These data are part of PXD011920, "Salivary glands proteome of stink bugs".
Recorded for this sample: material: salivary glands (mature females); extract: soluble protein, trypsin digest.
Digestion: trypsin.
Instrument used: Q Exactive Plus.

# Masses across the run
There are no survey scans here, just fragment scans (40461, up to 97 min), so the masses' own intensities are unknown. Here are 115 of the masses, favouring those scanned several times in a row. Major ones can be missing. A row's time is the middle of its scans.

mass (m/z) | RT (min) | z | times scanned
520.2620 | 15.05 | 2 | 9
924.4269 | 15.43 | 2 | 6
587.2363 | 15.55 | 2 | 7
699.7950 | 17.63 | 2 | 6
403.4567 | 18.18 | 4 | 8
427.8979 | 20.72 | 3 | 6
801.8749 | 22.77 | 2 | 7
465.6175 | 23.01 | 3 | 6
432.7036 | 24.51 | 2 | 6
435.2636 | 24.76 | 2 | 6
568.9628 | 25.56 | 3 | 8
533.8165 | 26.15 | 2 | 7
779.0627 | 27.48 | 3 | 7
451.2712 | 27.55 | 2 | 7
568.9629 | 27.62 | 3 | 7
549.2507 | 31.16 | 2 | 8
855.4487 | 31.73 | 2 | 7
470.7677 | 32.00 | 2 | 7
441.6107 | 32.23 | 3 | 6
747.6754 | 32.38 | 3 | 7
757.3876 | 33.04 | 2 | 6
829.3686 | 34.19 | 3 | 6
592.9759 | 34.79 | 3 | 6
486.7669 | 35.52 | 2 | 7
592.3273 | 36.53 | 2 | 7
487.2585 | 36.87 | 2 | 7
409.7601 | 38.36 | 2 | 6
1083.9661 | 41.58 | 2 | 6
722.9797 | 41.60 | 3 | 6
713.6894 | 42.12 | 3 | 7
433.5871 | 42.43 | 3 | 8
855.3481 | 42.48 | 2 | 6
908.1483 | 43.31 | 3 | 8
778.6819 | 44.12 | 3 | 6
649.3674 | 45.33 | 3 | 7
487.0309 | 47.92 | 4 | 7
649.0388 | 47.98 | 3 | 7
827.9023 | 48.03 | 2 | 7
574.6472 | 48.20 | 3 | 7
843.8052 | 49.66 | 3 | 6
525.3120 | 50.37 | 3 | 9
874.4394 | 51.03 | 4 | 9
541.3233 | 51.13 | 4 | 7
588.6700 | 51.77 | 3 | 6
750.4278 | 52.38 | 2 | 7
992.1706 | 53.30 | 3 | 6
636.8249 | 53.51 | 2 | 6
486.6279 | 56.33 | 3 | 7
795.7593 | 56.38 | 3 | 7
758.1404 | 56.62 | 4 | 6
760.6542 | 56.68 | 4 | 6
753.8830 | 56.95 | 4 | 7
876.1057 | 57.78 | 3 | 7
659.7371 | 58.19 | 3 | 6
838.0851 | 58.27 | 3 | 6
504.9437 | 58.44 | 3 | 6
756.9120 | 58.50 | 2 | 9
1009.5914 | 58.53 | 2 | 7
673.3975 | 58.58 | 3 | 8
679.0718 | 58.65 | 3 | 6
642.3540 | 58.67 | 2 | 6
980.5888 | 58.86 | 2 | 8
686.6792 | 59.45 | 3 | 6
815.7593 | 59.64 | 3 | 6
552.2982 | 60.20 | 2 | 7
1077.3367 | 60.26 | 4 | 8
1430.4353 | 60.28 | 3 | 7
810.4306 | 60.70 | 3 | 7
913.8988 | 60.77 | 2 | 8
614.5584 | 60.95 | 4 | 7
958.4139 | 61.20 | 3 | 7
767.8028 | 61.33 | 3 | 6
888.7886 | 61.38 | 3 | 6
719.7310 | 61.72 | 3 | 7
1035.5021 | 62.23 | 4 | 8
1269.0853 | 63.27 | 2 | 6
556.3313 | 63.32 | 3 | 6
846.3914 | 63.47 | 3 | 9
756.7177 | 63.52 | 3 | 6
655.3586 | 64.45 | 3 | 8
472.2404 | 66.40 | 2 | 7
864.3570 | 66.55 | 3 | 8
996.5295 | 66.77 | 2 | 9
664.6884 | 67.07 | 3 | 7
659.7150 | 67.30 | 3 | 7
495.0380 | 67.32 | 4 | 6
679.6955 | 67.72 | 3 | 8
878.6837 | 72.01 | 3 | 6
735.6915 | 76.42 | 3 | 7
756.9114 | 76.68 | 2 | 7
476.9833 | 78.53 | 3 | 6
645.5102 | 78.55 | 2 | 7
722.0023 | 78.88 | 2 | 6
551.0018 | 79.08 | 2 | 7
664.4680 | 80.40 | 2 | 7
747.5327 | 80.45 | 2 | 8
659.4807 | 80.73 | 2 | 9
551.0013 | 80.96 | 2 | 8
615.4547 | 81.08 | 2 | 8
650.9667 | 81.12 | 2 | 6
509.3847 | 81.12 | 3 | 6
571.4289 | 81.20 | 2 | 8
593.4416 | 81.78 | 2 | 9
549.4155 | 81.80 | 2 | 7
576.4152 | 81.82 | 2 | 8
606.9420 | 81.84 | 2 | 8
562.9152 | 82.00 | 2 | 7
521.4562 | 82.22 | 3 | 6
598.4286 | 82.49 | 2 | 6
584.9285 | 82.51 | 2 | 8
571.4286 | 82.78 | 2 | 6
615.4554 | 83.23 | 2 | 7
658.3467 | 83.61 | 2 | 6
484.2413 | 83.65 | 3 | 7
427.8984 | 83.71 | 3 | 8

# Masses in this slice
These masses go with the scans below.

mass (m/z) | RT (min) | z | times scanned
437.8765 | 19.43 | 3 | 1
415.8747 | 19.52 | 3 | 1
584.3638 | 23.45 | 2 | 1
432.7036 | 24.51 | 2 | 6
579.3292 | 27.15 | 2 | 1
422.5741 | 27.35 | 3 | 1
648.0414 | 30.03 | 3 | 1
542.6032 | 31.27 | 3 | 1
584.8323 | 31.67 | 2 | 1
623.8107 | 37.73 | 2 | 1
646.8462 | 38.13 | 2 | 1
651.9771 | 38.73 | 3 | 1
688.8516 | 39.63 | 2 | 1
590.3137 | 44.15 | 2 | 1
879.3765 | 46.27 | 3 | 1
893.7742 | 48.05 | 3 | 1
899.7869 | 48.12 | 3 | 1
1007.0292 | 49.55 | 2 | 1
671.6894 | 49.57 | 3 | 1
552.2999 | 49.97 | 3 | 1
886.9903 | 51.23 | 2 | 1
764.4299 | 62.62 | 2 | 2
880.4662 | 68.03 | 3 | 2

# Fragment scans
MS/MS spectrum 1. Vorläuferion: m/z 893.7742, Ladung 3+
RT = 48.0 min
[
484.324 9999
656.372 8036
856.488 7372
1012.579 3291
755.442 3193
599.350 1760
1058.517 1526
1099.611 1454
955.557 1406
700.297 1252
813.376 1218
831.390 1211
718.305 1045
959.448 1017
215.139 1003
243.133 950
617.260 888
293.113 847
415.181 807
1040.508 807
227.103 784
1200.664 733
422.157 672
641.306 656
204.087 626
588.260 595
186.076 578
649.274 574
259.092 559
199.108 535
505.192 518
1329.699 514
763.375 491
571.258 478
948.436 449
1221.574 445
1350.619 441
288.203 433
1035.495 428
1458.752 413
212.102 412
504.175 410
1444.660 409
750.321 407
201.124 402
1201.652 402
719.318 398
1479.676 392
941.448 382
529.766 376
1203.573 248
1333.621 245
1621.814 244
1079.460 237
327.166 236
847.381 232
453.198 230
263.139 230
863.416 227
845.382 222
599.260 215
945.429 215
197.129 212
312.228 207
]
Ion assignments:
ion	m/z
internal-PV	197.129
internal-VT	201.124
a2+	215.139
b2+	243.133
internal-EE	259.092
internal-VY	263.139
y2+	288.203
internal-YE	293.113
b4+	415.181
internal-YEE	422.157
y4+	484.324
y5+	599.350
b6+	617.260
y6+	656.372
b7-H2O+	700.297
b7+	718.305
y7+	755.442
b8-H2O+	813.376
b8+	831.390
y8+	856.488
b9-H2O+	941.448
y9+	955.557
b9+	959.448
y10+	1012.579
b10-H2O+	1040.508
b10+	1058.517
y11+	1099.611
y12+	1200.664
b11-H2O+	1203.573
b11+	1221.574
y13+	1329.699
b12+	1350.619
y14+	1458.752
b13+	1479.676
y15+	1621.814
Peptide call: LEGDMATIQVYEETSGVTVGDPVLR [99%]

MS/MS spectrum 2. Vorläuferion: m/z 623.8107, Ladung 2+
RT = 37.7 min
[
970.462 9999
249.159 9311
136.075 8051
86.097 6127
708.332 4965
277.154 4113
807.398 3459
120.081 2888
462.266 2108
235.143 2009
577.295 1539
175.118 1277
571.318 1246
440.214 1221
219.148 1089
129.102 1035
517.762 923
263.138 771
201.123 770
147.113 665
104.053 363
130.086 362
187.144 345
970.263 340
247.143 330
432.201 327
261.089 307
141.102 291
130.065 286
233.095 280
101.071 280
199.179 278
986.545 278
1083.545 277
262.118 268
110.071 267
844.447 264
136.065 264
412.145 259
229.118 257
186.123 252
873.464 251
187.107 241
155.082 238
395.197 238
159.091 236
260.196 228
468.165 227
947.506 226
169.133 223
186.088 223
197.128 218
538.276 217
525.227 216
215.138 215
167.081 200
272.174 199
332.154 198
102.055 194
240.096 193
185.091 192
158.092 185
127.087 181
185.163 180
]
Ion assignments:
ion	m/z
imm(L/I)	86.097
imm(M)	104.053
imm(Y)	136.075
y1-NH3+	158.092
y1+	175.118
internal-LS	201.123
internal-DL	229.118
internal-YV-CO	235.143
a2+	249.159
internal-YV	263.138
b2+	277.154
y3-NH3+	332.154
y7-H2O++	395.197
b3+	440.214
y4+	462.266
y5+	577.295
y6+	708.332
y7+	807.398
y8+	970.462
y9+	1083.545
Peptide call: YIYVMDLSSR [99%]

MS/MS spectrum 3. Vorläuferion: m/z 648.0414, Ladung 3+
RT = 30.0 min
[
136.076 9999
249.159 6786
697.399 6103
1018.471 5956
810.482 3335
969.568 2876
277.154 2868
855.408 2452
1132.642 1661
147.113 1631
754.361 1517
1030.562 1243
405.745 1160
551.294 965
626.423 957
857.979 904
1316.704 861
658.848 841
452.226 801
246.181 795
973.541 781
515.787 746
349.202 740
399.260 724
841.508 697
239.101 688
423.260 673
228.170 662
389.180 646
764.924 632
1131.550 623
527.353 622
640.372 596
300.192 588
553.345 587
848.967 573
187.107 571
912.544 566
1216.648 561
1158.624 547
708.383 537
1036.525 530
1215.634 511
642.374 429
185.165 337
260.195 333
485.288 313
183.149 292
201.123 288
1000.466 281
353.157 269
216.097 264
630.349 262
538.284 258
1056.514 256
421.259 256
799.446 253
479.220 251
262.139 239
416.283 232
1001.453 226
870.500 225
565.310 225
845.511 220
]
Ion assignments:
ion	m/z
imm(Y)	136.076
y1+	147.113
internal-VS	187.107
internal-VT	201.123
internal-TGG	216.097
b2+	228.170
y2+	246.181
internal-YI-CO	249.159
internal-YI	277.154
internal-SVL	300.192
y7++	349.202
internal-GSHA	353.157
y4-NH3+	399.260
y8++	405.745
y4+	416.283
b9++	421.259
b11++	485.288
y10++	515.787
b5+	527.353
y5+	553.345
b6+	626.423
y6+	640.372
precursor-NH3+++	642.374
y14++	658.848
y7+	697.399
y15++	708.383
y16++	764.924
b17++	799.446
y8+	810.482
b9+	841.508
b18++	848.967
y18++	857.979
b10+	912.544
b11+	969.568
y9+	973.541
y10+	1030.562
b12+	1132.642
y12+	1158.624
y13+	1215.634
y14+	1316.704
Peptide call: KVSVLVTGGAGYIGSHAVVK [99%]

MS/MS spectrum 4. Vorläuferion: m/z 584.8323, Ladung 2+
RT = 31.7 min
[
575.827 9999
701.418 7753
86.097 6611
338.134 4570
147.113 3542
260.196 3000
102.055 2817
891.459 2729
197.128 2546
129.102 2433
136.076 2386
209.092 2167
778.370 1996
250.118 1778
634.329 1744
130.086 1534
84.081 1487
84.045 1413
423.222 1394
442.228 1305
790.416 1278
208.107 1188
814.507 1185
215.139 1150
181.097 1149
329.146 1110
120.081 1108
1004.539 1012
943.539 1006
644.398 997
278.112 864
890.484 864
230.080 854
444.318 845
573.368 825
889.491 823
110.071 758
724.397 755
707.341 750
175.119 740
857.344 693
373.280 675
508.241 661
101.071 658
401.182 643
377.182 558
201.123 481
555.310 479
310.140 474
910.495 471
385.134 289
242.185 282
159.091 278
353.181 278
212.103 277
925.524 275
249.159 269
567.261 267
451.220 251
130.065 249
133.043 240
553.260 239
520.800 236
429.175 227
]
Ion assignments:
ion	m/z
imm(E-H2O)	84.045
imm(K-NH3)	84.081
imm(L/I)	86.097
a1+	101.071
imm(E)	102.055
y1-H2O+	129.102
y1-NH3+	130.086
y1+	147.113
b2-H2O+	208.107
b2-NH3+	209.092
y2-H2O+	242.185
y2+	260.196
internal-GAEA	329.146
b3-NH3+	338.134
y3+	373.280
y4+	444.318
b4-NH3+	451.220
b5-NH3+	508.241
y10++	520.800
precursor-H2O++	575.827
y6+	644.398
y7+	701.418
b7-H2O+	707.341
b8-H2O+	778.370
y8+	814.507
b9-H2O+	891.459
y9-H2O+	925.524
y9+	943.539
b10-H2O+	1004.539
Peptide call: QPEIGAEAILK [99%]

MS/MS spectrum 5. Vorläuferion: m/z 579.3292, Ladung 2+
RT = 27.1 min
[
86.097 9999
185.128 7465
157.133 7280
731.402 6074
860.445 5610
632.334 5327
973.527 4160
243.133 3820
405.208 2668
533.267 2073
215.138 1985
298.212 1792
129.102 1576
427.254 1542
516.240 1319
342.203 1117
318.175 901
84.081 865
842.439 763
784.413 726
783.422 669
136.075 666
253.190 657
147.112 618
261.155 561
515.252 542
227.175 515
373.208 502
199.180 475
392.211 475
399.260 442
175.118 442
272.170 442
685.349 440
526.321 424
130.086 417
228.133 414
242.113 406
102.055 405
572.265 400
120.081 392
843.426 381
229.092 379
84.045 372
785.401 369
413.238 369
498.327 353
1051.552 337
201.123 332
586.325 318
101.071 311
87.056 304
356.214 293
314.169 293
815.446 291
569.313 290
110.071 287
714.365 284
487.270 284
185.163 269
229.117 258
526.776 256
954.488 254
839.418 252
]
Ion assignments:
ion	m/z
imm(E-H2O)	84.045
imm(K-NH3)	84.081
imm(L/I)	86.097
imm(N)	87.056
imm(Q)	101.071
imm(E)	102.055
y1-H2O+	129.102
y1-NH3+	130.086
y1+	147.112
a2+	157.133
b2+	185.128
internal-LL-CO	199.180
internal-EV-CO	201.123
internal-LE-CO	215.138
internal-LL	227.175
internal-VQ	228.133
internal-EV	229.117
internal-LE	243.133
y2+	261.155
b3+	298.212
y3+	318.175
internal-LEV	342.203
internal-LLE	356.214
a4+	399.260
y4+	405.208
b4+	427.254
y9++	487.270
a5+	498.327
y5-H2O+	515.252
y5-NH3+	516.240
b5+	526.321
y5+	533.267
y6+	632.334
y7+	731.402
y8-H2O+	842.439
y8-NH3+	843.426
y8+	860.445
y9+	973.527
Peptide call: ALLEVVQSGNK [99%]

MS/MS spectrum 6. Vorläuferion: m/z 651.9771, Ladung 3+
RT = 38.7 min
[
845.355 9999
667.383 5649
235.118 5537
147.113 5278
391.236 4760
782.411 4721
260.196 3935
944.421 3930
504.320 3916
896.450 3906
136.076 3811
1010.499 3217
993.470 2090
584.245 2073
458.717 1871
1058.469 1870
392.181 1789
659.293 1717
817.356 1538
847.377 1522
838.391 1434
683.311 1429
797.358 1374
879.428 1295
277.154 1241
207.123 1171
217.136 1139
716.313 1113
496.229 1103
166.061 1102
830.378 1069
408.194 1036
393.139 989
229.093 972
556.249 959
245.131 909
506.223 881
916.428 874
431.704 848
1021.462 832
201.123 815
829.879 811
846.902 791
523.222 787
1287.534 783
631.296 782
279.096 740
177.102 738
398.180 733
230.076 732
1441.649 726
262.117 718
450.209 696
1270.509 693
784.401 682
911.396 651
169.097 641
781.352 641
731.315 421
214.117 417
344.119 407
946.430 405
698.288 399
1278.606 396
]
Ion assignments:
ion	m/z
imm(Y)	136.076
y1+	147.113
internal-PH-CO	207.123
internal-VN	214.117
internal-LM-CO	217.136
internal-NN	229.093
internal-ND	230.076
internal-PH	235.118
internal-LM	245.131
y2+	260.196
b3+	262.117
internal-YL	277.154
internal-DY	279.096
internal-NND	344.119
y3+	391.236
internal-DYL	392.181
internal-NDY	393.139
internal-PHY	398.180
internal-YLM	408.194
b5+	496.229
y4+	504.320
internal-NDYL	506.223
internal-DYLM	523.222
internal-PHYGE	584.245
a6+	631.296
b6+	659.293
y5+	667.383
internal-PHYGEV	683.311
b7+	716.313
y6+	782.411
a8+	817.356
y14-NH3++	838.391
b8+	845.355
y14++	846.902
y7-NH3+	879.428
y7+	896.450
a9+	916.428
b9+	944.421
y8-NH3+	993.470
y8+	1010.499
b10+	1058.469
b12-NH3+	1270.509
y11-NH3+	1278.606
b12+	1287.534
Peptide call: GGFPHYGEVNNDYLMIK [99%]

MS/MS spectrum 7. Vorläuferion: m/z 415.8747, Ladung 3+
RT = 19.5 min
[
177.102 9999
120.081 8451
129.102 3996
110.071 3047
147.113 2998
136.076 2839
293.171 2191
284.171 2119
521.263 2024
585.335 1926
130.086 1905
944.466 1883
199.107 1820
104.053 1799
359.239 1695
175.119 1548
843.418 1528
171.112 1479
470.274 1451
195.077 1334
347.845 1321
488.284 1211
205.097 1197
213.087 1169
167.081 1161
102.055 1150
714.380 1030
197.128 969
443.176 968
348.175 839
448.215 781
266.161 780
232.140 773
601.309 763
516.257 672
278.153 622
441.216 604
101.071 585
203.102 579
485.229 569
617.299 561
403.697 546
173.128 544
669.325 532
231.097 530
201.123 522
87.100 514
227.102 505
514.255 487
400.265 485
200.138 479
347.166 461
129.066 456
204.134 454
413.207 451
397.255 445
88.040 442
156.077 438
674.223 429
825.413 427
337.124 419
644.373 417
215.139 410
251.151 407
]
Ion assignments:
ion	m/z
imm(D)	88.040
imm(E)	102.055
imm(H)	110.071
imm(F)	120.081
y1-H2O+	129.102
y1-NH3+	130.086
y1+	147.113
internal-PT-CO	171.112
a2+	177.102
internal-TI-H2O	197.128
internal-PT	199.107
internal-TT	203.102
b2+	205.097
internal-TE-H2O	213.087
internal-TI	215.139
internal-TE	231.097
internal-IH	251.151
y2-H2O+	266.161
y2+	284.171
y9+++	347.845
y3+	397.255
y7-H2O++	413.207
internal-PTED	443.176
y9++	521.263
y6+	714.380
y7-H2O+	825.413
y7+	843.418
y8+	944.466
Peptide call: GFPTEDTTIHK [99%]

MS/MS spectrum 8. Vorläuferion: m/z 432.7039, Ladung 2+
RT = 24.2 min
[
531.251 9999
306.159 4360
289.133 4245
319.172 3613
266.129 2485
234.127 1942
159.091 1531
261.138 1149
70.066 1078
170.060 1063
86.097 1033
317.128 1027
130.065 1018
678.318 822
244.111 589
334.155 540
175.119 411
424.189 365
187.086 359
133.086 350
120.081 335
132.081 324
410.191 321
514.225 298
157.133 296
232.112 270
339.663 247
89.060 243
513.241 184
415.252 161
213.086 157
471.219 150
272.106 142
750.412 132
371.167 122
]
Ion assignments:
ion	m/z
imm(P)	70.066
imm(F)	120.081
imm(W)	159.091
y1+	175.119
internal-PD	213.086
y5++	266.129
a2+	306.159
y3+	319.172
b2+	334.155
y6++	339.663
precursor-NH3++	424.189
y5-H2O+	513.241
y5-NH3+	514.225
y5+	531.251
y6+	678.318
Peptide call: WFPDGSR [90%]

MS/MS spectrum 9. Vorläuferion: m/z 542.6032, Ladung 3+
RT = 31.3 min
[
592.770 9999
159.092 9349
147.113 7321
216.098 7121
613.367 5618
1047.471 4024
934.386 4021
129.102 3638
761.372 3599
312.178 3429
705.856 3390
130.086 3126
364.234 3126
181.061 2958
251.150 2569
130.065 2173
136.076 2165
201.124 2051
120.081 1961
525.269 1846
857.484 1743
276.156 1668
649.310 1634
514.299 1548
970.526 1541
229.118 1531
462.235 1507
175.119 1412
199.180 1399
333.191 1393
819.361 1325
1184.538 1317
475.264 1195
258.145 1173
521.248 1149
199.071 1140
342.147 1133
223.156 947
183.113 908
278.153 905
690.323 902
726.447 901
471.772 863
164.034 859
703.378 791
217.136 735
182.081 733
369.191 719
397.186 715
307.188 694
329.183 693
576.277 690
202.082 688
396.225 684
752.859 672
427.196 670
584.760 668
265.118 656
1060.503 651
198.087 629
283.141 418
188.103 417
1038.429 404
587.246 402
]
Ion assignments:
ion	m/z
y1-H2O+	129.102
y1-NH3+	130.086
y1+	147.113
imm(W)	159.092
a2+	188.103
b2-H2O+	198.087
b2-NH3+	199.071
internal-LN(deam)-CO	201.124
b2+	216.098
internal-IH-CO	223.156
internal-LN(deam)	229.118
internal-IH	251.150
y2-H2O+	258.145
y2+	276.156
b3+	329.183
internal-LIH	364.234
y3+	462.235
y4+	576.277
y9++	592.770
y10++	649.310
y5+	690.323
y11++	705.856
y12-NH3++	761.372
y6+	819.361
y7+	934.386
y8+	1047.471
y9+	1184.538
Peptide call: SQLIHLN(deam)ENNWEK [99%]

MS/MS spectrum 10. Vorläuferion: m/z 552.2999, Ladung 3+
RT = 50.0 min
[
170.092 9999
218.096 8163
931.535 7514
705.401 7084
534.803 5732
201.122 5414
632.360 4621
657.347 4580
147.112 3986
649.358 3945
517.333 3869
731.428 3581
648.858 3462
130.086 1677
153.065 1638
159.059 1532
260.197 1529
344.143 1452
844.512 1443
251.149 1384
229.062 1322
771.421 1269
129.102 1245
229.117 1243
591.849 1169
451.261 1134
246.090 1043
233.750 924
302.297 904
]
Ion assignments:
ion	m/z
y1-H2O+	129.102
y1-NH3+	130.086
y1+	147.112
internal-SL	201.122
a2+	218.096
b2-NH3+	229.062
internal-LD	229.117
b2+	246.090
internal-IH	251.149
y2+	260.197
y5+	517.333
y10++	534.803
y6+	632.360
y12++	648.858
y12++ M+1	649.358
y13++	705.401
y7+	731.428
y8+	844.512
y9+	931.535
Peptide call: NMLDIHSLVDGSLIK [99%]

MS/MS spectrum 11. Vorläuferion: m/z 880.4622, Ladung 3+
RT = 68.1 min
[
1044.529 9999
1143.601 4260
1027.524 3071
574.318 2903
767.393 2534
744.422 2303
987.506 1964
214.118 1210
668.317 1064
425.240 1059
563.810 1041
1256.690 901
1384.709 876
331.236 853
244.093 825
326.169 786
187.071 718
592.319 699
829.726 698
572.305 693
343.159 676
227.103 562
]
Ion assignments:
ion	m/z
internal-GE	187.071
b2+	214.118
internal-EP	227.103
internal-NE	244.093
internal-PDL	326.169
y3+	331.236
b3+	343.159
internal-PDLV	425.240
y11++	572.305
y5+	574.318
b6+	668.317
y7+	744.422
b7+	767.393
y9+	987.506
y10+	1044.529
y11+	1143.601
y12+	1256.690
Peptide call: VNEPDLVLFVGEALVGNEAVDQLAK [90%]

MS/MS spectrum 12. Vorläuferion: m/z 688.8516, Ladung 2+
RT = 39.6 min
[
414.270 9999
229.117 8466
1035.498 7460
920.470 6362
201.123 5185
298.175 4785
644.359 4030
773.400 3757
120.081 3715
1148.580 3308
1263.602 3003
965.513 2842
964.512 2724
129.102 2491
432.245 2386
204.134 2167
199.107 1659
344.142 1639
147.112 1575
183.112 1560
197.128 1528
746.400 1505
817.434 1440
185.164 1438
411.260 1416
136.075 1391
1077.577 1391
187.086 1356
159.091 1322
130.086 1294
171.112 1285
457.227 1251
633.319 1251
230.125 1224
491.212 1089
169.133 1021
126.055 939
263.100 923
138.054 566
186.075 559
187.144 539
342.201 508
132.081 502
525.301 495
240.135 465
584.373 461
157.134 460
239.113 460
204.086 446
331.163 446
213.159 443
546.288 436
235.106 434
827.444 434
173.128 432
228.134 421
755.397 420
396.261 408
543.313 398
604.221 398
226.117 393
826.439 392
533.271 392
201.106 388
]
Ion assignments:
ion	m/z
imm(F)	120.081
y1-H2O+	129.102
y1-NH3+	130.086
y1+	147.112
internal-LG	171.112
a2+	201.123
y2+	204.134
b2+	229.117
internal-DF-CO	235.106
internal-DF	263.100
b3+	342.201
internal-DID	344.142
y4-H2O+	396.261
y4+	414.270
b4+	457.227
internal-DIDF	491.212
y5-H2O+	525.301
y5+	543.313
y6+	644.359
y7-H2O+	755.397
y7+	773.400
y8+	920.470
y9+	1035.498
y10+	1148.580
y11+	1263.602
Peptide call: IDIDFETEPLGK [99%]

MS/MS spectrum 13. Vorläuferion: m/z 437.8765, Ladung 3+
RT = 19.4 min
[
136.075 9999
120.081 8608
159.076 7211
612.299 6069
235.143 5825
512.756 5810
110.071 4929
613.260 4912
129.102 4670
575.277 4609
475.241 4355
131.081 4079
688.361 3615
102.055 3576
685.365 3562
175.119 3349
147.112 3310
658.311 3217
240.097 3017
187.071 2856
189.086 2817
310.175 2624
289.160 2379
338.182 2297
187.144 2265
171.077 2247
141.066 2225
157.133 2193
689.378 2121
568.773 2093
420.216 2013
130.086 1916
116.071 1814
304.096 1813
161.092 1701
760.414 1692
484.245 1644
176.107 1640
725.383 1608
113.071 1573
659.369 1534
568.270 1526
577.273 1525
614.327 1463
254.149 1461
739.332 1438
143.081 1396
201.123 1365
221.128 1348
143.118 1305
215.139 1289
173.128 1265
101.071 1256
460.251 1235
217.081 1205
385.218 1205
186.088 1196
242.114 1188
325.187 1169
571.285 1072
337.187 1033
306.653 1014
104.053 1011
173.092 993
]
Ion assignments:
ion	m/z
imm(E)	102.055
imm(H)	110.071
a2+	131.081
b2-H2O+	141.066
b2+	159.076
y1+	175.119
internal-GGA	186.088
y3+	289.160
y5++	306.653
y7++	420.216
y4+	475.241
y9++	484.245
y10++	512.756
y11-H2O++	568.270
y11-H2O++ M+1	568.773
y11++	577.273
y5+	612.299
y6+	725.383
Peptide call: ASEGGANIHWGGR [99%]

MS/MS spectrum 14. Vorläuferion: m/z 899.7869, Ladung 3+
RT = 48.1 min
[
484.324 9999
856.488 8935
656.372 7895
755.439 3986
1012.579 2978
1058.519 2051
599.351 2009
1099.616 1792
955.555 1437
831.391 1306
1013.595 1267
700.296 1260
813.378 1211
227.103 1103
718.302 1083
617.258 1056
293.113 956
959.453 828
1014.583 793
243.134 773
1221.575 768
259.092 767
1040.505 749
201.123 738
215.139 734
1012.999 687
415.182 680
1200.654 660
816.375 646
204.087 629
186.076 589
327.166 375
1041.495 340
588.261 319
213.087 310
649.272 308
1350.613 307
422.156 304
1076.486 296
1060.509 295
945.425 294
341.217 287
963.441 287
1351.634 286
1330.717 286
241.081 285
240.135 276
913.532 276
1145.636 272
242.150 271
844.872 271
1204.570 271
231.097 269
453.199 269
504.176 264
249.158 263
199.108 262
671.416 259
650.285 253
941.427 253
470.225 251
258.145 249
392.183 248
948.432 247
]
Ion assignments:
ion	m/z
internal-VT	201.123
internal-DP	213.087
a2+	215.139
internal-ET	231.097
internal-GVT-H2O	240.135
internal-EE-H2O	241.081
internal-IQ	242.150
b2+	243.134
internal-GVT	258.145
internal-EE	259.092
internal-YE	293.113
internal-IQV	341.217
internal-VYE	392.183
b4+	415.182
internal-YEE	422.156
y4+	484.324
y5+	599.351
y6+	656.372
y7+	755.439
y8+	856.488
y9+	955.555
y10+	1012.579
y11+	1099.616
y12+	1200.654
Peptide call: LEGDM(ox)ATIQVYEETSGVTVGDPVLR isolated at M+2 [85%]

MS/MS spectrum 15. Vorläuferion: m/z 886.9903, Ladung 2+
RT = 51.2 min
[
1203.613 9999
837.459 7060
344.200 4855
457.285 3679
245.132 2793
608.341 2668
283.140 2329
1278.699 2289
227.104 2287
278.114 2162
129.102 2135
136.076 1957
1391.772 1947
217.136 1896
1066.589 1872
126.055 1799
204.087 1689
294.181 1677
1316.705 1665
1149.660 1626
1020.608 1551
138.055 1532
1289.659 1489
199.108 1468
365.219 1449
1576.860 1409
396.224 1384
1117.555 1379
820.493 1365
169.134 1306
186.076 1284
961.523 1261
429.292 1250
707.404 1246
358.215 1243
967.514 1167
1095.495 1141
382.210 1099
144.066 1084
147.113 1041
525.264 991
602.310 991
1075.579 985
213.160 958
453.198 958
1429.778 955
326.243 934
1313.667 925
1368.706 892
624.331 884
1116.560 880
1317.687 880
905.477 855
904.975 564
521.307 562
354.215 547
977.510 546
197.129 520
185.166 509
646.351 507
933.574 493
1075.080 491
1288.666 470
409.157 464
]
Ion assignments:
ion	m/z
y1-H2O+	129.102
y1+	147.113
a2+	169.134
b2+	197.129
internal-PGGA	283.140
y2+	294.181
internal-LLV	326.243
a5+	354.215
y3+	365.219
b5+	382.210
internal-PGGAL	396.224
y5+	521.307
internal-PGGALE	525.264
y6+	608.341
b7+	624.331
y7+	707.404
y8+	820.493
y17++	837.459
y9+	933.574
y10+	1020.608
b11+	1066.589
y11+	1149.660
y12+	1278.699
y13+	1391.772
y16+	1576.860
Peptide call: VPGGALEESLLVSGVAFK [99%]

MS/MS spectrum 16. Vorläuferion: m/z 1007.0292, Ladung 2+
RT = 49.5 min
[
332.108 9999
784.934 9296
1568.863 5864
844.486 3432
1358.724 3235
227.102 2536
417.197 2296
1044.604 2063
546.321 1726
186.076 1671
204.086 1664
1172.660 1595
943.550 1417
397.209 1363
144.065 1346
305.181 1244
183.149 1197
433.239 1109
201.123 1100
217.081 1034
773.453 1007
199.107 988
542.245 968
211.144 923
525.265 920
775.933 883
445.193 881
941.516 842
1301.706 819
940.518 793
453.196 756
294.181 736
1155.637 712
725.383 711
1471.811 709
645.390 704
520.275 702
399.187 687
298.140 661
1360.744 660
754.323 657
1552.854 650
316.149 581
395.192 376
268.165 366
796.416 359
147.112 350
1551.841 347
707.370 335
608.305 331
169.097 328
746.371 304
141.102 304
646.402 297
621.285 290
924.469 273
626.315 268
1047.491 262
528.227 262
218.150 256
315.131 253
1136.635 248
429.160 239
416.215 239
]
Ion assignments:
ion	m/z
y1+	147.112
internal-IP-CO	183.149
y2-NH3+	201.123
internal-IP	211.144
b2+	217.081
y2+	218.150
internal-PLG	268.165
y3+	305.181
internal-GEQ	315.131
b3+	332.108
internal-PLGE	397.209
y4-NH3+	416.215
a4+	417.197
y4+	433.239
b4+	445.193
internal-PLGEQ	525.265
b5+	542.245
y5+	546.321
internal-PLGEQT	626.315
y6+	645.390
y7+	773.453
y15-H2O++	775.933
y15++	784.934
y8+	844.486
y9+	943.550
y10+	1044.604
y11-NH3+	1155.637
y11+	1172.660
y12+	1301.706
y13+	1358.724
y14+	1471.811
y15-NH3+	1551.841
y15-NH3+ M+1	1552.854
y15+	1568.863
Peptide call: TDDIPLGEQTVAQVLQSAK [99%]

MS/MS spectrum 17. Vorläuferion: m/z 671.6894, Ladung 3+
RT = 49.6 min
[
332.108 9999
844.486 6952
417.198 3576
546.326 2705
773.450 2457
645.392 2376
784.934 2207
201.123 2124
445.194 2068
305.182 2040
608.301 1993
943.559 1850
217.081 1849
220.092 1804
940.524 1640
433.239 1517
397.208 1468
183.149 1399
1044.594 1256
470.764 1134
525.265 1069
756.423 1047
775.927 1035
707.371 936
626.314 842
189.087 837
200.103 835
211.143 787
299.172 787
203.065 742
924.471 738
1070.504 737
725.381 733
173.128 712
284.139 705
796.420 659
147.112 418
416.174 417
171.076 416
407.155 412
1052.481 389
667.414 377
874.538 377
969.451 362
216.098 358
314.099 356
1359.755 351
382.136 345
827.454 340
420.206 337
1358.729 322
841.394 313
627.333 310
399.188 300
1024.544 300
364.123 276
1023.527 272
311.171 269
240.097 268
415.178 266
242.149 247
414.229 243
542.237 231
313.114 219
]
Same neutral mass as scan 16, in a different charge state and at about the same time. The peaks in common include scan 16's y5+, y6+, y7+, y8+, y9+, y10+, y13+ and y15++.
Ion assignments:
ion	m/z
y1+	147.112
internal-IP-CO	183.149
a2+	189.087
internal-AQ	200.103
y2-NH3+	201.123
internal-IP	211.143
internal-QS	216.098
b2+	217.081
internal-LQ	242.149
internal-VAQ	299.172
y3+	305.182
b3-H2O+	314.099
b3+	332.108
internal-PLGE	397.208
internal-GEQT	416.174
a4+	417.198
y4+	433.239
b4+	445.194
internal-PLGEQ	525.265
y5+	546.326
internal-PLGEQT	626.314
y6+	645.392
y7-NH3+	756.423
y7+	773.450
y15-H2O++	775.927
y15++	784.934
y8-NH3+	827.454
b8+	841.394
y8+	844.486
y9+	943.559
b9+	969.451
y10+	1044.594
b10-H2O+	1052.481
b10+	1070.504
y13+	1358.729
Peptide call: TDDIPLGEQTVAQVLQSAK [99%]

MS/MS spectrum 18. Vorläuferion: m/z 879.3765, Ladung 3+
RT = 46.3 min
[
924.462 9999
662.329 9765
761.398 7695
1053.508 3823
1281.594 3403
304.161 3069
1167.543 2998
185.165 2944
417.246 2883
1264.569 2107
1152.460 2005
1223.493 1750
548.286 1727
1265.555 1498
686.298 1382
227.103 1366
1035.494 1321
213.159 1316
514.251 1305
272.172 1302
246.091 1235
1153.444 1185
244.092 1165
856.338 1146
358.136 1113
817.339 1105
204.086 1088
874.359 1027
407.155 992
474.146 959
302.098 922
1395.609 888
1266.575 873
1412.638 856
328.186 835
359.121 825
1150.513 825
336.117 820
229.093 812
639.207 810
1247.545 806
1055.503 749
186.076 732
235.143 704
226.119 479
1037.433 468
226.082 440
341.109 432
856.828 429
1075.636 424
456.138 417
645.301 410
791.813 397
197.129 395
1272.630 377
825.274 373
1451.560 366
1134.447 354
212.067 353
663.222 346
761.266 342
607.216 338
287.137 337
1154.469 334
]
Ion assignments:
ion	m/z
a2+	185.165
b2+	213.159
internal-NE-H2O	226.082
internal-NN	229.093
internal-NE	244.092
internal-MN	246.091
y2-NH3+	287.137
internal-DGE	302.098
y2+	304.161
b3+	328.186
internal-GYD	336.117
internal-NNE	358.136
internal-DGEG	359.121
internal-NEY	407.155
y3+	417.246
b5+	514.251
y4+	548.286
y5-NH3+	645.301
y5+	662.329
b7+	686.298
y6+	761.398
b8+	817.339
b9+	874.359
y7+	924.462
y8-H2O+	1035.494
b10+	1037.433
y8+	1053.508
b11-H2O+	1134.447
y9-NH3+	1150.513
b11+	1152.460
y20++	1154.469
y9+	1167.543
b12+	1223.493
y10-NH3+	1264.569
y10+	1281.594
y11-NH3+	1395.609
y11+	1412.638
b14-NH3+	1451.560
Peptide call: VLDGEGDMGYDAMNNEYVNMIER isolated at M+1 [99%]

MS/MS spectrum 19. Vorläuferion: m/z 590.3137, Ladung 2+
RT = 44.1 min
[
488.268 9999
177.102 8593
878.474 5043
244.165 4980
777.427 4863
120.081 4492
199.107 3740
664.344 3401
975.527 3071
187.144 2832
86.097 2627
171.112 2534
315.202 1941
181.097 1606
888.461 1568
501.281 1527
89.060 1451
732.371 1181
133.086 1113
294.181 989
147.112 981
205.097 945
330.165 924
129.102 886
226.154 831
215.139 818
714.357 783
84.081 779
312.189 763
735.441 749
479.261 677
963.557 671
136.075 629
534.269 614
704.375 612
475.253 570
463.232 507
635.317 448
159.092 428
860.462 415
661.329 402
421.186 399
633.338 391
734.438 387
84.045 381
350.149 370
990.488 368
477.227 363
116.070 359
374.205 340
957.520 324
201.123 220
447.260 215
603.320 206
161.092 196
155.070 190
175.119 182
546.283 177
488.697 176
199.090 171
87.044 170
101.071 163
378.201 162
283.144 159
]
Ion assignments:
ion	m/z
imm(K-NH3)	84.081
imm(L/I)	86.097
imm(F)	120.081
y1-H2O+	129.102
imm(Y)	136.075
y1+	147.112
imm(W)	159.092
internal-PT-CO	171.112
a2+	177.102
internal-PT-H2O	181.097
internal-TI-CO	187.144
internal-PT	199.107
b2+	205.097
internal-TI	215.139
y2-H2O+	226.154
y2+	244.165
internal-PTI-H2O	294.181
internal-PTI	312.189
y3+	315.202
internal-YW	350.149
internal-TIY	378.201
internal-YWA	421.186
internal-IYW	463.232
internal-PTIY	475.253
y8-H2O++	479.261
y8++	488.268
y4+	501.281
internal-IYWA	534.269
b6-H2O+	661.329
y5+	664.344
internal-PTIYWA	732.371
y6+	777.427
y7-H2O+	860.462
y7+	878.474
y8-H2O+	957.520
y8+	975.527
Peptide call: GFPTIYWAPK [99%]

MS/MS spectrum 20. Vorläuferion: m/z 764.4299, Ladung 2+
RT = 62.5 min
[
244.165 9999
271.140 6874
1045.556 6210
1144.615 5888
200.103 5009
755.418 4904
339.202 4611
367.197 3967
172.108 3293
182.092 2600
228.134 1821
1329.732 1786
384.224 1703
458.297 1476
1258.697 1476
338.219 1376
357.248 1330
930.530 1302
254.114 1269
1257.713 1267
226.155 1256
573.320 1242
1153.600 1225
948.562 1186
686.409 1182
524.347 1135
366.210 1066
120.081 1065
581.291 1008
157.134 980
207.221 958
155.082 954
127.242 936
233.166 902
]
Ion assignments:
ion	m/z
a2+	172.108
b2-H2O+	182.092
b2+	200.103
y2-H2O+	226.155
y2+	244.165
b3-NH3+	254.114
b3+	271.140
y3+	357.248
b4-H2O+	366.210
b4-NH3+	367.197
b4+	384.224
y4+	458.297
y5+	573.320
b6-NH3+	581.291
y6+	686.409
precursor-H2O++	755.418
y8+	930.530
y9+	1045.556
y10+	1144.615
b11-H2O+	1153.600
y11+	1257.713
Peptide call: QAAIVDMLLDTLPK [99%]

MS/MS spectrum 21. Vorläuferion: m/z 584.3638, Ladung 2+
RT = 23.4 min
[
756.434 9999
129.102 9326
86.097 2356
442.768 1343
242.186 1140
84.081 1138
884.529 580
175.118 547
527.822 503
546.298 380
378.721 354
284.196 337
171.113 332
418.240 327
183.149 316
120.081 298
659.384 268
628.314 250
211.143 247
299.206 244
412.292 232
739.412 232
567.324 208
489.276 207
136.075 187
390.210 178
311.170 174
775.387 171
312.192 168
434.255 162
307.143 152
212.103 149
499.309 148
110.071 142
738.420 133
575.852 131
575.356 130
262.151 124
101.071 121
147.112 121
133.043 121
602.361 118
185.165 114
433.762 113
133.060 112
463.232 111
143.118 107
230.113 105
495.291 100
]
Ion assignments:
ion	m/z
imm(K-NH3)	84.081
imm(L/I)	86.097
imm(Q)	101.071
a2+	143.118
b2+	171.113
y1+	175.118
internal-PI-CO	183.149
internal-PI	211.143
internal-LK	242.186
y2+	262.151
b3+	284.196
internal-GLK	299.206
y7++	378.721
b4+	412.292
y4+	418.240
y8-H2O++	433.762
y8-NH3++	434.255
y8++	442.768
internal-PIQGV	495.291
y9++	499.309
y10++	527.822
y5+	546.298
precursor-H2O++	575.356
precursor-NH3++	575.852
y6+	659.384
y7-H2O+	738.420
y7-NH3+	739.412
y7+	756.434
y8+	884.529
Peptide call: LGLKPIQGVSR [99%]

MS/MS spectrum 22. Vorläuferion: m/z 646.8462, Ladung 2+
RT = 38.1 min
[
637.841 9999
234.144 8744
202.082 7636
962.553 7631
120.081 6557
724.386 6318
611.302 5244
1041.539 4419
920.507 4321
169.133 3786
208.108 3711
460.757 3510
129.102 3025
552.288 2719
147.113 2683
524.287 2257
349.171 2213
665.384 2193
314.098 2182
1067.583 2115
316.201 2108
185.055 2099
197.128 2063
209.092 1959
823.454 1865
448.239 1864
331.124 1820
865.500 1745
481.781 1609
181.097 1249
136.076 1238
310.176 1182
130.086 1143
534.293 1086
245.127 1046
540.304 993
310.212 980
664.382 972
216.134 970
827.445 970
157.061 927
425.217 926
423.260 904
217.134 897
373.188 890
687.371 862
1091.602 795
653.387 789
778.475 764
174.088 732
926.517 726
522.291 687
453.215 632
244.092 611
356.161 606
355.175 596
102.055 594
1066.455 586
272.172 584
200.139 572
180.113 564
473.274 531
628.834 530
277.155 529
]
Ion assignments:
ion	m/z
imm(F)	120.081
y1-H2O+	129.102
y1-NH3+	130.086
imm(Y)	136.076
y1+	147.113
internal-PV-CO	169.133
internal-PV	197.128
b2-H2O+	208.108
b2-NH3+	209.092
y2-H2O+	216.134
internal-PF-CO	217.134
y2+	234.144
internal-PF	245.127
internal-IY	277.155
internal-PVI	310.212
y3+	349.171
b3-H2O+	355.175
b3-NH3+	356.161
b3+	373.188
y4+	448.239
b4-NH3+	453.215
y8++	460.757
internal-PVIY	473.274
y9++	534.293
y5+	611.302
precursor-H2O++	637.841
b6-H2O+	664.382
internal-PVIYVD	687.371
y6+	724.386
y7+	823.454
b7-H2O+	827.445
y8+	920.507
b8-H2O+	926.517
b9-H2O+	1041.539
y9+	1067.583
Peptide call: QPFPVIYVDSK [99%]

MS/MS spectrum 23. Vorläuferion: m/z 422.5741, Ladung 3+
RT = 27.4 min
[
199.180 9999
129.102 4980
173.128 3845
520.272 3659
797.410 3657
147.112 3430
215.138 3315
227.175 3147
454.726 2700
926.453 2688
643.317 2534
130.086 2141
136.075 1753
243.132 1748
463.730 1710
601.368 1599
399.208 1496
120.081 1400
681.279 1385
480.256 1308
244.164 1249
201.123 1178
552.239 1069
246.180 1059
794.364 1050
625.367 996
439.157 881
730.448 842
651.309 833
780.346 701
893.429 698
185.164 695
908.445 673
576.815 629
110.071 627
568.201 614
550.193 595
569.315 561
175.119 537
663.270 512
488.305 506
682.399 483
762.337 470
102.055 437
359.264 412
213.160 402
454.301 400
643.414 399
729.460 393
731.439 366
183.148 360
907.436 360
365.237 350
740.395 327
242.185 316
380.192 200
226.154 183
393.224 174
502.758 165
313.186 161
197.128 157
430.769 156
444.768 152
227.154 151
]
Ion assignments:
ion	m/z
imm(E)	102.055
imm(H)	110.071
y1-H2O+	129.102
y1-NH3+	130.086
y1+	147.112
internal-IV-CO	185.164
a2+	199.180
internal-IV	213.160
internal-LE-CO	215.138
b2+	227.175
internal-LE	243.132
y2+	246.180
y5++	313.186
y3+	359.264
internal-HEI	380.192
y7++	399.208
internal-EGDH	439.157
y8-H2O++	454.726
y8++	463.730
y4+	488.305
y9++	520.272
y10++	576.815
y5+	625.367
y6+	740.395
y7+	797.410
y8-H2O+	908.445
y8+	926.453
Peptide call: LLLEGDHEIVK [99%]

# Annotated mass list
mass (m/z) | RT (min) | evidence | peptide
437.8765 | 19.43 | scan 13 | ASEGGANIHWGGR
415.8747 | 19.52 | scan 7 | GFPTEDTTIHK
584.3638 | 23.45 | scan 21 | LGLKPIQGVSR
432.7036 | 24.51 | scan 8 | WFPDGSR
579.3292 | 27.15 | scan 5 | ALLEVVQSGNK
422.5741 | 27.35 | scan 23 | LLLEGDHEIVK
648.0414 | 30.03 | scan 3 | KVSVLVTGGAGYIGSHAVVK
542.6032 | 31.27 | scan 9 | SQLIHLN(deam)ENNWEK
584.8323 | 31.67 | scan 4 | QPEIGAEAILK
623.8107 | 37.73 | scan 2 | YIYVMDLSSR
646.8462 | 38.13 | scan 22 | QPFPVIYVDSK
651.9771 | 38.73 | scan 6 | GGFPHYGEVNNDYLMIK
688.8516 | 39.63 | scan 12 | IDIDFETEPLGK
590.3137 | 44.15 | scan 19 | GFPTIYWAPK
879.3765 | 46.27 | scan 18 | VLDGEGDMGYDAMNNEYVNMIER isolated at M+1
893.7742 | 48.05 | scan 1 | LEGDMATIQVYEETSGVTVGDPVLR
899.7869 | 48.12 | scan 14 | LEGDM(ox)ATIQVYEETSGVTVGDPVLR isolated at M+2
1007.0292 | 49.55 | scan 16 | TDDIPLGEQTVAQVLQSAK
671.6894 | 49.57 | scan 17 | TDDIPLGEQTVAQVLQSAK
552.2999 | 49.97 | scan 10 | NMLDIHSLVDGSLIK
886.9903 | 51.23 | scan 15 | VPGGALEESLLVSGVAFK
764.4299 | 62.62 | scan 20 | QAAIVDMLLDTLPK
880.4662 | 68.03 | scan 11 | VNEPDLVLFVGEALVGNEAVDQLAK